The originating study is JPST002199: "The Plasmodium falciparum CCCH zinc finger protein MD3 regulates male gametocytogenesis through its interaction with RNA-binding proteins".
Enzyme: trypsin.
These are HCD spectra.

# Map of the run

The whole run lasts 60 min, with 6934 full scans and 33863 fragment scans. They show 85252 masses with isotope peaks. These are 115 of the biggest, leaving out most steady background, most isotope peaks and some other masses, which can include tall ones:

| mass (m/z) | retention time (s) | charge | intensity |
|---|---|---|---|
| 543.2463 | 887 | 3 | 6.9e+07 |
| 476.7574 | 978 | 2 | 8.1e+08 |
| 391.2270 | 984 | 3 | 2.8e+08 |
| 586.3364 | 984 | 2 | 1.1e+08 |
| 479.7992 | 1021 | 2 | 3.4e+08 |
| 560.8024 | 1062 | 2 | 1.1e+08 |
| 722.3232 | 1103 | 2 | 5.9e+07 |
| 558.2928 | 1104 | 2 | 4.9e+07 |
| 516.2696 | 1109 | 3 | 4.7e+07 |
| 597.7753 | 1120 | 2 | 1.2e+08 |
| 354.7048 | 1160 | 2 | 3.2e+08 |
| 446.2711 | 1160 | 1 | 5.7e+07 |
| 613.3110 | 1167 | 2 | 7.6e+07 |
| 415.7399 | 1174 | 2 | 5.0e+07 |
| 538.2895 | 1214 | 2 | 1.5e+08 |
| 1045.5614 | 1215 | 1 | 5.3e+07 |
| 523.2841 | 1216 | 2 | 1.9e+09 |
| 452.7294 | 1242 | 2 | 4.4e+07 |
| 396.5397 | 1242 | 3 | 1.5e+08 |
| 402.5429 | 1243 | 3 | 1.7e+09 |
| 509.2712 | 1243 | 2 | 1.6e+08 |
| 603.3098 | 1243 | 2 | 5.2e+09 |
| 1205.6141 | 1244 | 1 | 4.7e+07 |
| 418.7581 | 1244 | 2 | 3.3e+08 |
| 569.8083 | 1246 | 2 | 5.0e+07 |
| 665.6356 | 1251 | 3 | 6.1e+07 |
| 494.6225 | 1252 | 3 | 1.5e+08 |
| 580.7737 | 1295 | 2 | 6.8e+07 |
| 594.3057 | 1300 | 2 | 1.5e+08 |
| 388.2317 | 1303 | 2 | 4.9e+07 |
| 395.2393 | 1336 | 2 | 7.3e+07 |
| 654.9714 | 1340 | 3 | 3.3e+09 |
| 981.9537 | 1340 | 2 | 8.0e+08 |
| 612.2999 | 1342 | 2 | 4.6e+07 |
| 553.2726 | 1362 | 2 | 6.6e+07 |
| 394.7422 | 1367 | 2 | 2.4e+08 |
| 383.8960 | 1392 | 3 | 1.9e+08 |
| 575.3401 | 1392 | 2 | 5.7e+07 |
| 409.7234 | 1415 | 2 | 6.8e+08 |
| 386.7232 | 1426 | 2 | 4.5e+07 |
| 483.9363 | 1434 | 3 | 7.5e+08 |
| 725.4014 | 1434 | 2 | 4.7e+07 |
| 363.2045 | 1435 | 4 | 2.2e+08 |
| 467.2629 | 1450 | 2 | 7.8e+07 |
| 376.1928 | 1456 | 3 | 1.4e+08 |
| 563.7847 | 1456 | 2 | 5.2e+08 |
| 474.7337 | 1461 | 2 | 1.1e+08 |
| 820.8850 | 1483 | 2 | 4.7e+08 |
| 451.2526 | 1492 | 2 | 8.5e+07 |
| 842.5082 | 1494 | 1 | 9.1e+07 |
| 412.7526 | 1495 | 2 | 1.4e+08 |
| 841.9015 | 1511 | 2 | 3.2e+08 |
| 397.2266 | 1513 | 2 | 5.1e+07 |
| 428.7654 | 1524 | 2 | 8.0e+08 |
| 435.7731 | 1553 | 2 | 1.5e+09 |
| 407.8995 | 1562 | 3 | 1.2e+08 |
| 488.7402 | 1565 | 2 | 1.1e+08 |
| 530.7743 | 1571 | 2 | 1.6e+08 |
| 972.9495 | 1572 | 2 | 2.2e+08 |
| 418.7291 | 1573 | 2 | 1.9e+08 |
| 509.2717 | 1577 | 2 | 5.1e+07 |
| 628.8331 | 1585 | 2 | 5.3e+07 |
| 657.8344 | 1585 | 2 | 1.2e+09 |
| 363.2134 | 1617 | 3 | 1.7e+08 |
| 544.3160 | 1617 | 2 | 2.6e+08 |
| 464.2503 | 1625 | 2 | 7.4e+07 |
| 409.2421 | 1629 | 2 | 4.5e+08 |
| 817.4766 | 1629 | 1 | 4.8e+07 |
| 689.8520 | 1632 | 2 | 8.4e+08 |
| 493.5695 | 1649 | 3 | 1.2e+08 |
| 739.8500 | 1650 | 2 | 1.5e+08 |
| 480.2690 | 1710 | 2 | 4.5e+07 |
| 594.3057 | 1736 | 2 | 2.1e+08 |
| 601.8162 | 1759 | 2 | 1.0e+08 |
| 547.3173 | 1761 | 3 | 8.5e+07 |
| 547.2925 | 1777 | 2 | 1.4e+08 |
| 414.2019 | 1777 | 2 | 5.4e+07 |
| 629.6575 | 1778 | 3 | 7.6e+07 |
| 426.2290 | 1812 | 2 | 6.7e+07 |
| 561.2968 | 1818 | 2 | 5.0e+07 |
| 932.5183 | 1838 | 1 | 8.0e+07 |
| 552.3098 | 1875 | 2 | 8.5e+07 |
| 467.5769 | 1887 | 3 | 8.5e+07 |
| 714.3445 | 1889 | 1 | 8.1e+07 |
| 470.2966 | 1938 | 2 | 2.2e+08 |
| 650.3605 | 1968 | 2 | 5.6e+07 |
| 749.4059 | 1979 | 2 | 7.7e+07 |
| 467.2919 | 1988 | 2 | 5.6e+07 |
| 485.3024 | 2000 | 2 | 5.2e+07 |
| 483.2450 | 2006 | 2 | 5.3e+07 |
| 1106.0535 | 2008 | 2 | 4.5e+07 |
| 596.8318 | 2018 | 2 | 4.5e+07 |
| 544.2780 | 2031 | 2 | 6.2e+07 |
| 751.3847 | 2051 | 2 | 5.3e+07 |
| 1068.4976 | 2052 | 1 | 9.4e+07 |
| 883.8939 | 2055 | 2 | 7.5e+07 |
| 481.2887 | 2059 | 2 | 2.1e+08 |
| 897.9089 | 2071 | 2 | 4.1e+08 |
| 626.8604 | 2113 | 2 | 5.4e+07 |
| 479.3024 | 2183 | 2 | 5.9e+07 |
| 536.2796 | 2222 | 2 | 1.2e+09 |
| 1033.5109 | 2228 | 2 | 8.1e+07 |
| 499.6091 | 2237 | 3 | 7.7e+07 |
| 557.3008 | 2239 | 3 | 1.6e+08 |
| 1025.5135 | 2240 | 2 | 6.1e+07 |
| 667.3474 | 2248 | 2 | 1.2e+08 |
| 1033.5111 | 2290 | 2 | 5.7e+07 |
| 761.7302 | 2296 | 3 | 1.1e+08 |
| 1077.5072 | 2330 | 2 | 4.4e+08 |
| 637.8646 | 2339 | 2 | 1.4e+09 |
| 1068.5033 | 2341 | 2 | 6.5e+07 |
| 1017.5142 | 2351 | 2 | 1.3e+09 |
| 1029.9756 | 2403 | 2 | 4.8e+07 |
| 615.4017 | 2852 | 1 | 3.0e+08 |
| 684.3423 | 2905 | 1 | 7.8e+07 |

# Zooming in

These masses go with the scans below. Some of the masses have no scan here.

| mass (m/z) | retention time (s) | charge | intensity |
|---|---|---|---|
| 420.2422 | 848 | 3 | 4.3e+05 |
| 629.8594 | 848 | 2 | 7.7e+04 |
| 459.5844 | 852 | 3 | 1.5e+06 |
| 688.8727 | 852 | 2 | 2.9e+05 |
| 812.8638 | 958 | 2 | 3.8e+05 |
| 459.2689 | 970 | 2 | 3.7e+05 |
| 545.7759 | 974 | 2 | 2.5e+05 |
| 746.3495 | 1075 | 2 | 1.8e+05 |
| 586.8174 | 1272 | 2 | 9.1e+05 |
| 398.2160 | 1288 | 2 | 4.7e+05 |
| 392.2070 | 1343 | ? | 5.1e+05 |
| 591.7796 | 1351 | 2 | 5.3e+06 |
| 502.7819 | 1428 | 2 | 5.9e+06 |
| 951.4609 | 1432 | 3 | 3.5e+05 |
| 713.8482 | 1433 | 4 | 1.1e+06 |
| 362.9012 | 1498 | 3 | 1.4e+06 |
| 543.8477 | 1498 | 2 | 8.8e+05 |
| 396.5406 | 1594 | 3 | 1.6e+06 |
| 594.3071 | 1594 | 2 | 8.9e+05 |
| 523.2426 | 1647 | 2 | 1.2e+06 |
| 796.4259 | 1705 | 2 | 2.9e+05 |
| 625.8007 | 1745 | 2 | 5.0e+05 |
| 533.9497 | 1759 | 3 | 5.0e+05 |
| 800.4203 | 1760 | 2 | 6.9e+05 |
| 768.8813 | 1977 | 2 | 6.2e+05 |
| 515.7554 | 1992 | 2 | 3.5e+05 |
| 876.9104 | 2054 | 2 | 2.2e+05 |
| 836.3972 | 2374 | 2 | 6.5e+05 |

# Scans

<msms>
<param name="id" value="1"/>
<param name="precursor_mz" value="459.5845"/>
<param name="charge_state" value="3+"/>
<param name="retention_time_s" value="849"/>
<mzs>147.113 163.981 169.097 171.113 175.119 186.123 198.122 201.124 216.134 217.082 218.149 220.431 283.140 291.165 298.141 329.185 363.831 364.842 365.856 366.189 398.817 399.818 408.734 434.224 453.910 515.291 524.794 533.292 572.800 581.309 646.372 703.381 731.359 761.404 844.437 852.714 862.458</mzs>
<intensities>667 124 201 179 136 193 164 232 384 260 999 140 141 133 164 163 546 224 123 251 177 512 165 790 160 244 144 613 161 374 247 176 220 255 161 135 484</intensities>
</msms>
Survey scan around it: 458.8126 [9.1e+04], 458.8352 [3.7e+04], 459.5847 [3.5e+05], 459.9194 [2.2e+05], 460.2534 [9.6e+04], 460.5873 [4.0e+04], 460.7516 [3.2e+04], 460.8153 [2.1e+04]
Likeliest peptide: SKNGKTDIVSEAK
Confidence in the match: 99%
Assigned peaks: {"y1": 147.113, "GK internal": 186.123, "b2-H2O": 198.122, "y2-NH3": 201.124, "b2": 216.134, "TD internal": 217.082, "y2": 218.149, "y3-H2O": 329.185, "b7++": 366.189, "y4": 434.224, "p-NH3+++": 453.910, "b5": 515.291, "y5": 533.292, "y11-NH3++": 572.800, "y11++": 581.309, "y6": 646.372, "y7": 761.404, "y8": 862.458}

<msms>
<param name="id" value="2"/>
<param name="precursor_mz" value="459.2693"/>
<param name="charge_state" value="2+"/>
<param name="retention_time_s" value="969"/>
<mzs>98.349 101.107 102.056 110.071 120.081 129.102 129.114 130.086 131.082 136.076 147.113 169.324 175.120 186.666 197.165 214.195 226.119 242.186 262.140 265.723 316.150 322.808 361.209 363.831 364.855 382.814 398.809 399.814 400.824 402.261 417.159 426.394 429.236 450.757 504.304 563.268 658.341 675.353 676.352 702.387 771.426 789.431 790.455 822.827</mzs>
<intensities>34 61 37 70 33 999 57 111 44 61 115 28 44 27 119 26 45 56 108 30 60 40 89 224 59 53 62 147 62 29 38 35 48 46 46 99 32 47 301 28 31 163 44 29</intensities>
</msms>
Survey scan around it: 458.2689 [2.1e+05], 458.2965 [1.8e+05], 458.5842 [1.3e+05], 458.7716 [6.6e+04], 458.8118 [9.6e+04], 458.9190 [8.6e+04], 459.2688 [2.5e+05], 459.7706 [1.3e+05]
Likeliest peptide: KIISDVDK
Confidence in the match: 99%
Assigned peaks: {"a1": 101.107, "y1-H2O": 129.102, "y1-NH3": 130.086, "y1": 147.113, "b2": 242.186, "y2": 262.140, "ISD internal": 316.150, "y3": 361.209, "SDVD internal": 417.159, "IISD internal": 429.236, "p-NH3++": 450.757, "y5": 563.268, "y6-H2O": 658.341, "y6": 676.352, "b7": 771.426, "y7": 789.431}

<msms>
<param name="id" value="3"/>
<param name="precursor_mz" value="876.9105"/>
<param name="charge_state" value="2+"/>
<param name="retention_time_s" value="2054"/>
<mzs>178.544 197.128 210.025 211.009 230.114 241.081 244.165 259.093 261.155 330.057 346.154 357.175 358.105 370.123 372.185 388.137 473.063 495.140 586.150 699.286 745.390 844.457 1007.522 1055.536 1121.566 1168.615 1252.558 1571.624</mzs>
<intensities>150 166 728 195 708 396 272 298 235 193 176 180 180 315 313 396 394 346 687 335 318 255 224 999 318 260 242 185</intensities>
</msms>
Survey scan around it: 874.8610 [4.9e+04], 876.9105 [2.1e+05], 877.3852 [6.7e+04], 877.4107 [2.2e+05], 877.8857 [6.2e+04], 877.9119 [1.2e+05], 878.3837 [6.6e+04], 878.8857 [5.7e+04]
Likeliest peptide: EEEIMNYVNEIQNK
Confidence in the match: 99%
Assigned peaks: {"b2-H2O": 241.081, "b2": 259.093, "y2": 261.155, "b3-H2O": 370.123, "b3": 388.137, "y6": 745.390, "y7": 844.457, "y8": 1007.522, "y9": 1121.566}

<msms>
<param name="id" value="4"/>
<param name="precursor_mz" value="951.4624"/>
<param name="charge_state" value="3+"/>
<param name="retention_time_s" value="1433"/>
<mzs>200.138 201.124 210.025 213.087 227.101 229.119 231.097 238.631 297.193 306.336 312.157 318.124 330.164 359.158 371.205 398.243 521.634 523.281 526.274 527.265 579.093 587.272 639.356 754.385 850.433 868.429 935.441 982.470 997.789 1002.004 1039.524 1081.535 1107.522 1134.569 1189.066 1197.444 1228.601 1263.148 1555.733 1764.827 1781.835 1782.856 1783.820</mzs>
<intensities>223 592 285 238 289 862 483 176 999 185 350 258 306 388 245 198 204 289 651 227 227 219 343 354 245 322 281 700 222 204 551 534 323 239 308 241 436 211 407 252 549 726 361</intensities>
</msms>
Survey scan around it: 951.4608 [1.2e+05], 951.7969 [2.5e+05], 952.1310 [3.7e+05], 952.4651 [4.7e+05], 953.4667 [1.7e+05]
Likeliest peptide: VETEQSTPAKPEPTEFVNNDIHQNK
Confidence in the match: 99%
Assigned peaks: {"AK internal": 200.138, "a2": 201.124, "ET-H2O internal": 213.087, "PE internal": 227.101, "b2": 229.119, "ET internal": 231.097, "PAK internal": 297.193, "b3-H2O": 312.157, "b3": 330.164, "TEQ internal": 359.158, "y3-H2O": 371.205, "y4": 526.274, "b10-H2O++": 527.265, "b5": 587.272, "y5": 639.356, "y6": 754.385, "y7-H2O": 850.433, "y7": 868.429, "y8": 982.470, "y18++": 1039.524, "y9": 1081.535, "b20++": 1107.522, "y21-NH3++": 1189.066, "y10": 1228.601, "y13": 1555.733, "y15-NH3": 1764.827, "y15": 1781.835}

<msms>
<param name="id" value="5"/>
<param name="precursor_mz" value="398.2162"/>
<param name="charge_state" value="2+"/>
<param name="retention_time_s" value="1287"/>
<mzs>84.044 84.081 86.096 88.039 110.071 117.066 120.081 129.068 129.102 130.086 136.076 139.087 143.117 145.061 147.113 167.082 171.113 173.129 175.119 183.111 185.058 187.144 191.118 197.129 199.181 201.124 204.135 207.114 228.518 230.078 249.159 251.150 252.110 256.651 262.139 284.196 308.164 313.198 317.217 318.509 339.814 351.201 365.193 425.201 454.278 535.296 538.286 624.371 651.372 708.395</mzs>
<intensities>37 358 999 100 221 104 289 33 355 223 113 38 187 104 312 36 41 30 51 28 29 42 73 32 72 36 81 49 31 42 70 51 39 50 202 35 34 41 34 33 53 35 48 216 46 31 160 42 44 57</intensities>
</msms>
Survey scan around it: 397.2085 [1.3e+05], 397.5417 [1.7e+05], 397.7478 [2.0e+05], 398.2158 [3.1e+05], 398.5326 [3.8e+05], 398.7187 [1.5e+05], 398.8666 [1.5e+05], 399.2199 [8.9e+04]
Likeliest peptide: SGILYDK
Confidence in the match: 65%
Other contenders: SGLIYDK (confidence 30%)
Assigned peaks under the best match: {"immonium K-NH3": 84.081, "immonium L/I": 86.096, "immonium D": 88.039, "a2": 117.066, "y1-H2O": 129.102, "y1-NH3": 130.086, "immonium Y": 136.076, "GI-CO internal": 143.117, "b2": 145.061, "y1": 147.113, "GI internal": 171.113, "y2": 262.139, "GIL internal": 284.196, "y3": 425.201, "y4": 538.286, "y5": 651.372, "y6": 708.395}

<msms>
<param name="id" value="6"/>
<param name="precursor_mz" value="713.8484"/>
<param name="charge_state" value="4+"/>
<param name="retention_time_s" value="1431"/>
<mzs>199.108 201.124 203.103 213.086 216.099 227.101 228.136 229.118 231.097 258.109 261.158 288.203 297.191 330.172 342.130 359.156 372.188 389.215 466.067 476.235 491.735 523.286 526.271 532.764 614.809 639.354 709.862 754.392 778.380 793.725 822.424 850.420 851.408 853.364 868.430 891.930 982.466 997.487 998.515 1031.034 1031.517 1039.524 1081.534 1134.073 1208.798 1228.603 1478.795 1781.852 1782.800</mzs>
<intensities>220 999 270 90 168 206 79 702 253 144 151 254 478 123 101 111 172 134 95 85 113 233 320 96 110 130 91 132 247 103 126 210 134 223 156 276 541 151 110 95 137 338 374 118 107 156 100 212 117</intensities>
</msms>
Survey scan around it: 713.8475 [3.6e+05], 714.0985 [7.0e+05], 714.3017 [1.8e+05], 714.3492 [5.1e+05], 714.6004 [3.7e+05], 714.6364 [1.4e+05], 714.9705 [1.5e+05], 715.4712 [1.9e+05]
Same neutral mass as scan 4, in a different charge state and at about the same time. Shared peaks include scan 4's y5, y6, y7, y8, y9, y10, y15 and y18++.
Likeliest peptide: VETEQSTPAKPEPTEFVNNDIHQNK
Confidence in the match: 99%
Assigned peaks: {"TP internal": 199.108, "a2": 201.124, "ET-CO internal": 203.103, "ET-H2O internal": 213.086, "QS internal": 216.099, "b2": 229.118, "ET internal": 231.097, "EQ internal": 258.109, "y2": 261.158, "PAK internal": 297.191, "b3": 330.172, "TEQ internal": 359.156, "y3-NH3": 372.188, "y3": 389.215, "y8++": 491.735, "PAKPE internal": 523.286, "y4": 526.271, "y9-NH3++": 532.764, "y10++": 614.809, "y5": 639.354, "y6": 754.392, "y13++": 778.380, "y7-H2O": 850.420, "y7-NH3": 851.408, "y7": 868.430, "y8": 982.466, "y18++": 1039.524, "y9": 1081.534, "y10": 1228.603, "y15": 1781.852}

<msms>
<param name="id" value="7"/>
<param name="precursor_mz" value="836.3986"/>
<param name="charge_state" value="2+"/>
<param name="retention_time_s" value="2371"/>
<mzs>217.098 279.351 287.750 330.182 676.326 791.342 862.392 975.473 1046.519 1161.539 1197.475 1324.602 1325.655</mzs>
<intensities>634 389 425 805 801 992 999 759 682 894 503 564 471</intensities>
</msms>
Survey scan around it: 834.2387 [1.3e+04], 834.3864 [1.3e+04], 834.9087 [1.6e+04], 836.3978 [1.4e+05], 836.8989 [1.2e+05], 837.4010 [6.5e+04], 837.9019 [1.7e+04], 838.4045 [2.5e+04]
Likeliest peptide: FSLYDALADASEQNK
Confidence in the match: 99%
Assigned peaks: {"b2-H2O": 217.098, "b3-H2O": 330.182, "y6": 676.326, "y8": 862.392, "y9": 975.473, "y10": 1046.519, "y11": 1161.539, "y12": 1324.602}

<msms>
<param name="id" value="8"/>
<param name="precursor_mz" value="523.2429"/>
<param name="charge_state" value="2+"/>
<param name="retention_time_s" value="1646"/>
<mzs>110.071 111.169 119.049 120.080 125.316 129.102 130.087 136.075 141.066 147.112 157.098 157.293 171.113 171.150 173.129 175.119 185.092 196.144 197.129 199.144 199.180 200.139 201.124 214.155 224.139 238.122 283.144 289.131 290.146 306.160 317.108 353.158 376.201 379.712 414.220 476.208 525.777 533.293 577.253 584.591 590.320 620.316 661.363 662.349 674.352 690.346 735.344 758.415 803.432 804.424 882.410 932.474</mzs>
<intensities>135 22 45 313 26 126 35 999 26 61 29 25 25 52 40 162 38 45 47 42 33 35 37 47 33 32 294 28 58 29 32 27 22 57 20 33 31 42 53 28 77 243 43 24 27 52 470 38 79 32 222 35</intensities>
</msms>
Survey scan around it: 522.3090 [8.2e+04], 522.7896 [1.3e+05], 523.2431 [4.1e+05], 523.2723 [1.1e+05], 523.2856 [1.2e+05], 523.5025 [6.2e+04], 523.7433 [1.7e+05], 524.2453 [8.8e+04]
Likeliest peptide: YFDSNIMR
Confidence in the match: 99%
Assigned peaks: {"immonium F": 120.080, "immonium Y": 136.075, "y1": 175.119, "a2": 283.144, "y2-NH3": 289.131, "y2": 306.160, "DSN internal": 317.108, "y4": 533.293, "y5": 620.316, "y6": 735.344, "y7": 882.410}

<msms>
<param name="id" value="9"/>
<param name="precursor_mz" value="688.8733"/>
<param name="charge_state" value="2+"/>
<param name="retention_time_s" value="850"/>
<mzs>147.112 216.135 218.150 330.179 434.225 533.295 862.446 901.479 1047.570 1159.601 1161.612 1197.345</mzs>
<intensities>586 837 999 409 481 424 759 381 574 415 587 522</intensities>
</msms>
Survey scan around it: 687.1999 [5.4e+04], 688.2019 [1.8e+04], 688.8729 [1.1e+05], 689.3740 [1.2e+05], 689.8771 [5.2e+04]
The same neutral mass as scan 1, at another charge and at about the same time. The peaks in common include that scan's b2, y1, y2, y4, y5 and y8.
Likeliest peptide: SKNGKTDIVSEAK
Confidence in the match: 99%
Assigned peaks: {"y1": 147.112, "b2": 216.135, "y2": 218.150, "b3": 330.179, "y4": 434.225, "y5": 533.295, "y8": 862.446, "y10": 1047.570, "b11": 1159.601, "y11": 1161.612}

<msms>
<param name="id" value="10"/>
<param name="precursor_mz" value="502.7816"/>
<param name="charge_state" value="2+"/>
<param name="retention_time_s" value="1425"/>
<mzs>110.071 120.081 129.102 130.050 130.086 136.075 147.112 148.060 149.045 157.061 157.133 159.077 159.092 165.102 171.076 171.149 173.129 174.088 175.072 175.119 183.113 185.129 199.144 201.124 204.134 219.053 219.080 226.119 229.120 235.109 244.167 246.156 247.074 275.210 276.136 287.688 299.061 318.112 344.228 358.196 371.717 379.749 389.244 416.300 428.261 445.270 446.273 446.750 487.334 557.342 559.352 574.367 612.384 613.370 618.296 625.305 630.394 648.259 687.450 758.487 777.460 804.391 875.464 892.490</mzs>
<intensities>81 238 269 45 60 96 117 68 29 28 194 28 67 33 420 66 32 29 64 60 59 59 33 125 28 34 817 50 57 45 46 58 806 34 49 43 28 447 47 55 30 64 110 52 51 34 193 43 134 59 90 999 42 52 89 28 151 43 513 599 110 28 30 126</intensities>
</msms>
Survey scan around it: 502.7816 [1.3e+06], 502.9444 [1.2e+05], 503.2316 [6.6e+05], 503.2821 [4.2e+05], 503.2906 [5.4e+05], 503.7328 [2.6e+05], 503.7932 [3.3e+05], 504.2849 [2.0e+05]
Likeliest peptide: DMAISALRK
Confidence in the match: 99%
Assigned peaks: {"y1-H2O": 129.102, "y1-NH3": 130.086, "y1": 147.112, "AI-CO internal": 157.133, "SA internal": 159.077, "IS-CO internal": 173.129, "IS-H2O internal": 183.113, "AI internal": 185.129, "IS internal": 201.124, "a2": 219.080, "y4++": 244.167, "b2": 247.074, "y5++": 287.688, "b3": 318.112, "y6++": 344.228, "y7++": 379.749, "y3": 416.300, "SALR internal": 428.261, "y8++": 445.270, "y4": 487.334, "y5-NH3": 557.342, "y5": 574.367, "y6": 687.450, "y7": 758.487}

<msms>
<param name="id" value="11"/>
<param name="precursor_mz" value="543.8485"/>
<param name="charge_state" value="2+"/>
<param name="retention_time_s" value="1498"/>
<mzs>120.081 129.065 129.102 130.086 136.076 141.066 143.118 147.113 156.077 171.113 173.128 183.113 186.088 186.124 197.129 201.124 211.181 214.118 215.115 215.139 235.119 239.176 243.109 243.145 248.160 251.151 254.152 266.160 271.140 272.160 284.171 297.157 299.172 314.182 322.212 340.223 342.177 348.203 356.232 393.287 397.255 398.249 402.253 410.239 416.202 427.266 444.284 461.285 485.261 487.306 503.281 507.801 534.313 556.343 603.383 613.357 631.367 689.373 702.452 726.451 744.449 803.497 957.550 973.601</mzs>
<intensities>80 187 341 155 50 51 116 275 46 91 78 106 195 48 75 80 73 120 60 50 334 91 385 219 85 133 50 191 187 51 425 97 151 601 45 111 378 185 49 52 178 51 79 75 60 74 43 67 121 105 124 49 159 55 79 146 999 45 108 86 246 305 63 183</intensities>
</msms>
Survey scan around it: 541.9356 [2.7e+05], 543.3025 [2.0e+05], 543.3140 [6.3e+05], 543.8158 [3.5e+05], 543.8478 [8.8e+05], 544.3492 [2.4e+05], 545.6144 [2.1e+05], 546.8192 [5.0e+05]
Likeliest peptide: IGITVNKLTK
Confidence in the match: 98%
Assigned peaks: {"y1-H2O": 129.102, "y1-NH3": 130.086, "a2": 143.118, "y1": 147.113, "b2": 171.113, "y2": 248.160, "y7++": 402.253, "y9++": 487.306, "y5": 603.383, "y6": 702.452, "b7": 726.451, "y7": 803.497, "y9": 973.601}

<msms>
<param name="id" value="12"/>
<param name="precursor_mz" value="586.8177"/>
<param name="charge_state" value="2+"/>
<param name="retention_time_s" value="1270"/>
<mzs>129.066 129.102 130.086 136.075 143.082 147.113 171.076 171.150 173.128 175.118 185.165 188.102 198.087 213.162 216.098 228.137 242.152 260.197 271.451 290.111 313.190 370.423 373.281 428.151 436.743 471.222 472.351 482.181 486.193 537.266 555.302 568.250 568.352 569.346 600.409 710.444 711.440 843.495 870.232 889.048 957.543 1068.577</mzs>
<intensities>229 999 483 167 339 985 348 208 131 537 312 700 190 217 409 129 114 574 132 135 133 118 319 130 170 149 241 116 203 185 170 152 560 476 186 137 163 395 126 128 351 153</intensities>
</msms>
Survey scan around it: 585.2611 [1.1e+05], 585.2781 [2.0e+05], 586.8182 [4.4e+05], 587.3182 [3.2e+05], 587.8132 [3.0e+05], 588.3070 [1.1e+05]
Likeliest peptide: NTNDQQVILK
Confidence in the match: 99%
Assigned peaks: {"y1-H2O": 129.102, "y1-NH3": 130.086, "y1": 147.113, "VI-CO internal": 185.165, "a2": 188.102, "b2-H2O": 198.087, "VI internal": 213.162, "b2": 216.098, "QV internal": 228.137, "y2": 260.197, "y3": 373.281, "DQQV internal": 471.222, "y4": 472.351, "NDQQ internal": 486.193, "y5": 600.409, "y6-NH3": 711.440, "y7": 843.495, "y8": 957.543}

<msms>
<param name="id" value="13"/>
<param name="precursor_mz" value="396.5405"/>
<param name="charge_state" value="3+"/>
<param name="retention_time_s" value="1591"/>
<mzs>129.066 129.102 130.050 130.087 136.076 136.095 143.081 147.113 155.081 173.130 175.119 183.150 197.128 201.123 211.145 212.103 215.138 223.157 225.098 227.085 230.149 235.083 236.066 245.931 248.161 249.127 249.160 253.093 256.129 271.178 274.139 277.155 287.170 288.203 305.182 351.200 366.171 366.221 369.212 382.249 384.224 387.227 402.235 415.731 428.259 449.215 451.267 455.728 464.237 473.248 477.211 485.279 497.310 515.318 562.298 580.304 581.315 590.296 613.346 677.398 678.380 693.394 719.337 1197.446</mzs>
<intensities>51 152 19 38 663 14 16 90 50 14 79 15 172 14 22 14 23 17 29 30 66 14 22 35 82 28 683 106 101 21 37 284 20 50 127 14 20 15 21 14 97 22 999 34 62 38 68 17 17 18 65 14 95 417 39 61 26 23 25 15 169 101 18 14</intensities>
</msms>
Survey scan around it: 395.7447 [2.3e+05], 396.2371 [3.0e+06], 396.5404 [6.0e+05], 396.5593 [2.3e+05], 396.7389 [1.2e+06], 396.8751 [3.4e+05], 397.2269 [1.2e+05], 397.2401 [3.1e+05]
Likeliest peptide: EIDHLEYLR
Confidence in the match: 99%
Assigned peaks: {"immonium Y": 136.076, "y1": 175.119, "a2": 215.138, "y2-NH3": 271.178, "y2": 288.203, "y6++": 415.731, "y3": 451.267, "y7-H2O++": 464.237, "y7++": 473.248, "b4-H2O": 477.211, "y4-H2O": 562.298, "y4": 580.304, "b5-H2O": 590.296, "y5": 693.394, "b6-H2O": 719.337}

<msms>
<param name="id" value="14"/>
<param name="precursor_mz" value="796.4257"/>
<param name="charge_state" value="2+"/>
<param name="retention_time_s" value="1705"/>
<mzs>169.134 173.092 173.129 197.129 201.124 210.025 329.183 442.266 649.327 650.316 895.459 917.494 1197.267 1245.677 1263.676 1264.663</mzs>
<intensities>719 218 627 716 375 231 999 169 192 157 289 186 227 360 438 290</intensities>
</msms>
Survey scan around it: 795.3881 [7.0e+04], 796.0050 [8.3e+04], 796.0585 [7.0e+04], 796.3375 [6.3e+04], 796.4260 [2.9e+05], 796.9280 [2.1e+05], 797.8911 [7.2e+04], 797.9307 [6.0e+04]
Likeliest peptide: SLQLTNTHPVATPVN
Confidence in the match: 75%
Assigned peaks: {"PV-CO internal": 169.134, "AT internal": 173.092, "a2": 173.129, "PV internal": 197.129, "b2": 201.124, "b3": 329.183, "b4": 442.266, "b8": 895.459, "y9-H2O": 917.494, "b12-H2O": 1245.677, "b12": 1263.676}

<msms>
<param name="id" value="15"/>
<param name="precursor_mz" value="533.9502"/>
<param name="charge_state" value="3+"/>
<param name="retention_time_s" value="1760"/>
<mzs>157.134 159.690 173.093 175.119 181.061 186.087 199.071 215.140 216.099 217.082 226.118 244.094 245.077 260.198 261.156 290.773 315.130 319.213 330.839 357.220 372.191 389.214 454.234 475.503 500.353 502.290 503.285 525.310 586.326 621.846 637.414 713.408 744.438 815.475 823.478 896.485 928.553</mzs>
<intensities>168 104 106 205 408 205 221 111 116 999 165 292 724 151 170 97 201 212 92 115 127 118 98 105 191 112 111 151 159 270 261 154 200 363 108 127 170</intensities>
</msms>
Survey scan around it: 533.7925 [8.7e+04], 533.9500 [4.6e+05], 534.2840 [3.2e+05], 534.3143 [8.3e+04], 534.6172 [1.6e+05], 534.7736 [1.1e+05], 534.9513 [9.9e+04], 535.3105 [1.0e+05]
Likeliest peptide: DELANELANKIQNK
Confidence in the match: 99%
Assigned peaks: {"AN internal": 186.087, "NE-CO internal": 216.099, "a2": 217.082, "NE internal": 244.094, "b2": 245.077, "y2": 261.156, "ANE internal": 315.130, "y3-NH3": 372.191, "y3": 389.214, "y10++": 586.326, "y11++": 621.846, "y6": 744.438, "y7": 815.475, "y8": 928.553}

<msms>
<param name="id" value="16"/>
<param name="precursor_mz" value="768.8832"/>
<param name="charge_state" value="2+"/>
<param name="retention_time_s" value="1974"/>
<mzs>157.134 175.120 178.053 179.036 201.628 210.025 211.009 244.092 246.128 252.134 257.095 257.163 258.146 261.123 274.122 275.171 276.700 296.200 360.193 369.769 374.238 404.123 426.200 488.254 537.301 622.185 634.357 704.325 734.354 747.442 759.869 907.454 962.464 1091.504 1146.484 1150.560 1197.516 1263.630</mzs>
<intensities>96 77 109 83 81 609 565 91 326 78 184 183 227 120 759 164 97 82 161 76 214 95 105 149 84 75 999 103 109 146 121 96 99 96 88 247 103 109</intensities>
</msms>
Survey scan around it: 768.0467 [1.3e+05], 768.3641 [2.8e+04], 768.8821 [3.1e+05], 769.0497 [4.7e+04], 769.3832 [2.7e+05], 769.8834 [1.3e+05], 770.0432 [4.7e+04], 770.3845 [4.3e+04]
Likeliest peptide: LC(cam)INEC(cam)IPYVQK
Confidence in the match: 99%
Assigned peaks: {"NE internal": 244.092, "a2": 246.128, "y2-NH3": 258.146, "PY internal": 261.123, "b2": 274.122, "y2": 275.171, "PYV internal": 360.193, "y3": 374.238, "NEC(cam) internal": 404.123, "y4": 537.301, "y5": 634.357, "y6": 747.442, "p-H2O++": 759.869, "y7": 907.454, "b9-NH3": 1146.484, "y9": 1150.560, "y10": 1263.630}

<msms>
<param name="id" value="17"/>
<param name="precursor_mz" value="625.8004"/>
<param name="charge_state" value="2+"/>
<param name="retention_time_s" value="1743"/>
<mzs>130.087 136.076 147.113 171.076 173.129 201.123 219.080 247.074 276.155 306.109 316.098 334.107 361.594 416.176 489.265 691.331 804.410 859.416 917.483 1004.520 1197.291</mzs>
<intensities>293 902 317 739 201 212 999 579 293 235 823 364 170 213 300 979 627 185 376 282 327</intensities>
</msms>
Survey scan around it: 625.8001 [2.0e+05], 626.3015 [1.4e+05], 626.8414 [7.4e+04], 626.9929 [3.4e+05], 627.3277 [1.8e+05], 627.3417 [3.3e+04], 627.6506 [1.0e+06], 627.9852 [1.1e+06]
Likeliest peptide: DMSLISDNVEK
Confidence in the match: 99%
Assigned peaks: {"y1-NH3": 130.087, "y1": 147.113, "SL-CO internal": 173.129, "SL internal": 201.123, "a2": 219.080, "b2": 247.074, "y2": 276.155, "a3": 306.109, "b3-H2O": 316.098, "b3": 334.107, "SDNV internal": 416.176, "y4": 489.265, "y6": 691.331, "y7": 804.410, "y8": 917.483, "y9": 1004.520}

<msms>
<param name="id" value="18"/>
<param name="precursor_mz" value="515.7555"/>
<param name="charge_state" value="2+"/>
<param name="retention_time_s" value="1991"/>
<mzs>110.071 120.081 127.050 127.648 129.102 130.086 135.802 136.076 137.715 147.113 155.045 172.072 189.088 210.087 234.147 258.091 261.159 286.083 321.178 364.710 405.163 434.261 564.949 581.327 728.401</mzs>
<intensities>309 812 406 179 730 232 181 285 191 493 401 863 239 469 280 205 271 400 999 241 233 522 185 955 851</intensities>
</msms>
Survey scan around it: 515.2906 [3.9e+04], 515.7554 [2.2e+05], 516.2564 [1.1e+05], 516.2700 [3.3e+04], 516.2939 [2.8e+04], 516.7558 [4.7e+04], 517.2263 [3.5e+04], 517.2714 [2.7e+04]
Likeliest peptide: GNMFFISSK
Confidence in the match: 99%
Assigned peaks: {"immonium F": 120.081, "y1-H2O": 129.102, "y1-NH3": 130.086, "y1": 147.113, "b2-NH3": 155.045, "b2": 172.072, "y2": 234.147, "FI internal": 261.159, "b3-NH3": 286.083, "y3": 321.178, "y6++": 364.710, "y4": 434.261, "y5": 581.327, "y6": 728.401}

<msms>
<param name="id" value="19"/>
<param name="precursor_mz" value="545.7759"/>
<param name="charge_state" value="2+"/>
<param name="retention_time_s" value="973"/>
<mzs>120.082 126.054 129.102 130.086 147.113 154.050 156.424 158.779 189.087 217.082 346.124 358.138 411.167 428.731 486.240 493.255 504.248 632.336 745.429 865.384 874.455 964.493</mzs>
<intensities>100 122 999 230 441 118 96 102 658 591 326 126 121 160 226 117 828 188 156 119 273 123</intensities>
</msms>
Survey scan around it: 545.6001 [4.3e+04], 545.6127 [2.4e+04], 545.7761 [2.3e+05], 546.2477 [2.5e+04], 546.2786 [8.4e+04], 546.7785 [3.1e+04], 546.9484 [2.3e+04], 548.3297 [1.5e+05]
Likeliest peptide: SEEIKPMEK
Confidence in the match: 99%
Assigned peaks: {"y1-H2O": 129.102, "y1-NH3": 130.086, "y1": 147.113, "a2": 189.087, "b2": 217.082, "b3": 346.124, "y7-H2O++": 428.731, "y4-H2O": 486.240, "y8-H2O++": 493.255, "y4": 504.248, "y5": 632.336, "y6": 745.429}

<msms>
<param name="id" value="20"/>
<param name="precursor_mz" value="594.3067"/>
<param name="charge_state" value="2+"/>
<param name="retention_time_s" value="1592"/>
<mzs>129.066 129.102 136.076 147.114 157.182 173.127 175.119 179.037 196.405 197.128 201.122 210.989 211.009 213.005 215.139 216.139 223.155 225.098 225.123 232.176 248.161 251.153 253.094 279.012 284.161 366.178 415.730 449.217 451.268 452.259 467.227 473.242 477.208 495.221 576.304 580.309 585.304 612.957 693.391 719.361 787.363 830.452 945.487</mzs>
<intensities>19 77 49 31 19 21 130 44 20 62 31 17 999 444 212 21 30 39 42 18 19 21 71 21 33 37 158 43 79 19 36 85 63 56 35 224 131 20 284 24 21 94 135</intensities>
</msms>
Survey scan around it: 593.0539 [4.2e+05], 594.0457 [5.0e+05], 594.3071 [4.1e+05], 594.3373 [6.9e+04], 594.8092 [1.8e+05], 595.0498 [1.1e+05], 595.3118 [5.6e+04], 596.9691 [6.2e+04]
The same neutral mass as scan 13, in a different charge state and at about the same time. Shared peaks include scan 13's y1, y3, y4, y5, y6++ and y7++.
Likeliest peptide: EIDHLEYLR
Confidence in the match: 99%
Assigned peaks: {"immonium Y": 136.076, "y1": 175.119, "a2": 215.139, "DH-CO internal": 225.098, "b2-H2O": 225.123, "DH internal": 253.094, "IDH internal": 366.178, "y6++": 415.730, "y3": 451.268, "a4": 467.227, "y7++": 473.242, "b4-H2O": 477.208, "b4": 495.221, "y4": 580.309, "p-H2O++": 585.304, "y5": 693.391, "y6": 830.452, "y7": 945.487}

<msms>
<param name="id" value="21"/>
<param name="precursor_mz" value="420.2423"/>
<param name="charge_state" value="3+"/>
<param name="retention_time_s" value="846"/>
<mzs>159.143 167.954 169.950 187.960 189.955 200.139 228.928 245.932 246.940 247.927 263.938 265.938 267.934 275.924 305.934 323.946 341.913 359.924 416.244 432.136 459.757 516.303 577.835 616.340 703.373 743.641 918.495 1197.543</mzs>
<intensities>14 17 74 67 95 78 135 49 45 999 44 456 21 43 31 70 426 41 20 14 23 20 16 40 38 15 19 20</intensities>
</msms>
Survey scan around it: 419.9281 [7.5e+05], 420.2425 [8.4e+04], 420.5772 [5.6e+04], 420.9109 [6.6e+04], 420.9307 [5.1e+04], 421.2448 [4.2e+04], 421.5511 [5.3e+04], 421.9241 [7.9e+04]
Likeliest peptide: NIISKSPDKTR
Confidence in the match: 90%
Assigned peaks: {"a2": 200.139, "y7++": 416.244, "y8++": 459.757, "y9++": 516.303, "y5": 616.340, "y6": 703.373, "y8": 918.495}

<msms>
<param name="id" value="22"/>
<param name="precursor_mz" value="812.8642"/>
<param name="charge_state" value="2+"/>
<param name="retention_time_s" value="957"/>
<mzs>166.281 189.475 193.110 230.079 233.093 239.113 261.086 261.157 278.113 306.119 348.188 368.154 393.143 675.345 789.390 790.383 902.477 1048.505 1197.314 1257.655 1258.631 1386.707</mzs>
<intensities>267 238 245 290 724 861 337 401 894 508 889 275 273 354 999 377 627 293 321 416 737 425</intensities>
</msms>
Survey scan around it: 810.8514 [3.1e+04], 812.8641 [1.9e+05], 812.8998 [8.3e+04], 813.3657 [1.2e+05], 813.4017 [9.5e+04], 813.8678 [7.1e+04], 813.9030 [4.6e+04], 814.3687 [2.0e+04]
Likeliest peptide: YNDDSQINNNVSNK
Confidence in the match: 99%
Assigned peaks: {"ND internal": 230.079, "b2-NH3": 261.086, "y2": 261.157, "b2": 278.113, "y3": 348.188, "b3": 393.143, "y6": 675.345, "y7": 789.390, "y8": 902.477}

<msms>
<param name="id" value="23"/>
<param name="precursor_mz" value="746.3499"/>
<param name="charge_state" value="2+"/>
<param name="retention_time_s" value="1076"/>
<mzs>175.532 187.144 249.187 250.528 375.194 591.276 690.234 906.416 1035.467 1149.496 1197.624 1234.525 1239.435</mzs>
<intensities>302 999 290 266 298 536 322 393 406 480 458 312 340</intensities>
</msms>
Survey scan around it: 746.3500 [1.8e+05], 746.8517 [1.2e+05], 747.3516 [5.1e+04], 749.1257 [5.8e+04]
Likeliest peptide: TLQNEDSITDNNK
Confidence in the match: 90%
Assigned peaks: {"a2": 187.144, "y3": 375.194, "y5": 591.276, "y8": 906.416, "y9": 1035.467, "y10": 1149.496}

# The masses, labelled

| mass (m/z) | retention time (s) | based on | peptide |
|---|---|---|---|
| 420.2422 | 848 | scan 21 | NIISKSPDKTR |
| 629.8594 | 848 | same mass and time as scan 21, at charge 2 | NIISKSPDKTR |
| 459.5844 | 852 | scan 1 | SKNGKTDIVSEAK |
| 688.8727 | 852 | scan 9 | SKNGKTDIVSEAK |
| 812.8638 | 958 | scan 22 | YNDDSQINNNVSNK |
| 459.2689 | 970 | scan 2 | KIISDVDK |
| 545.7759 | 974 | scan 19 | SEEIKPMEK |
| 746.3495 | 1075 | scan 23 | TLQNEDSITDNNK |
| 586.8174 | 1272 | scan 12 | NTNDQQVILK |
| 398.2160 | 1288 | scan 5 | SGILYDK (I or L uncertain) |
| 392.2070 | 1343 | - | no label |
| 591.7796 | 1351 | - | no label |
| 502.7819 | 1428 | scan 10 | DMAISALRK |
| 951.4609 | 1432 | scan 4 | VETEQSTPAKPEPTEFVNNDIHQNK |
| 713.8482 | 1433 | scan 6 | VETEQSTPAKPEPTEFVNNDIHQNK |
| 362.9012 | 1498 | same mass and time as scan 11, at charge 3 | IGITVNKLTK |
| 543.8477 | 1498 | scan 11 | IGITVNKLTK |
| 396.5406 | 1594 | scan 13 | EIDHLEYLR |
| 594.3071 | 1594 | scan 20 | EIDHLEYLR |
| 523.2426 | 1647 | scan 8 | YFDSNIMR |
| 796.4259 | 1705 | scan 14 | SLQLTNTHPVATPVN (uncertain) |
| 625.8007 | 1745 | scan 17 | DMSLISDNVEK |
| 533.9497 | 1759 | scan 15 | DELANELANKIQNK |
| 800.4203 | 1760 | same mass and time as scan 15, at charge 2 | DELANELANKIQNK |
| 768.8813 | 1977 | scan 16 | LC(cam)INEC(cam)IPYVQK |
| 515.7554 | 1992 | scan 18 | GNMFFISSK |
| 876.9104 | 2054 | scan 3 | EEEIMNYVNEIQNK |
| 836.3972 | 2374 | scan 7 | FSLYDALADASEQNK |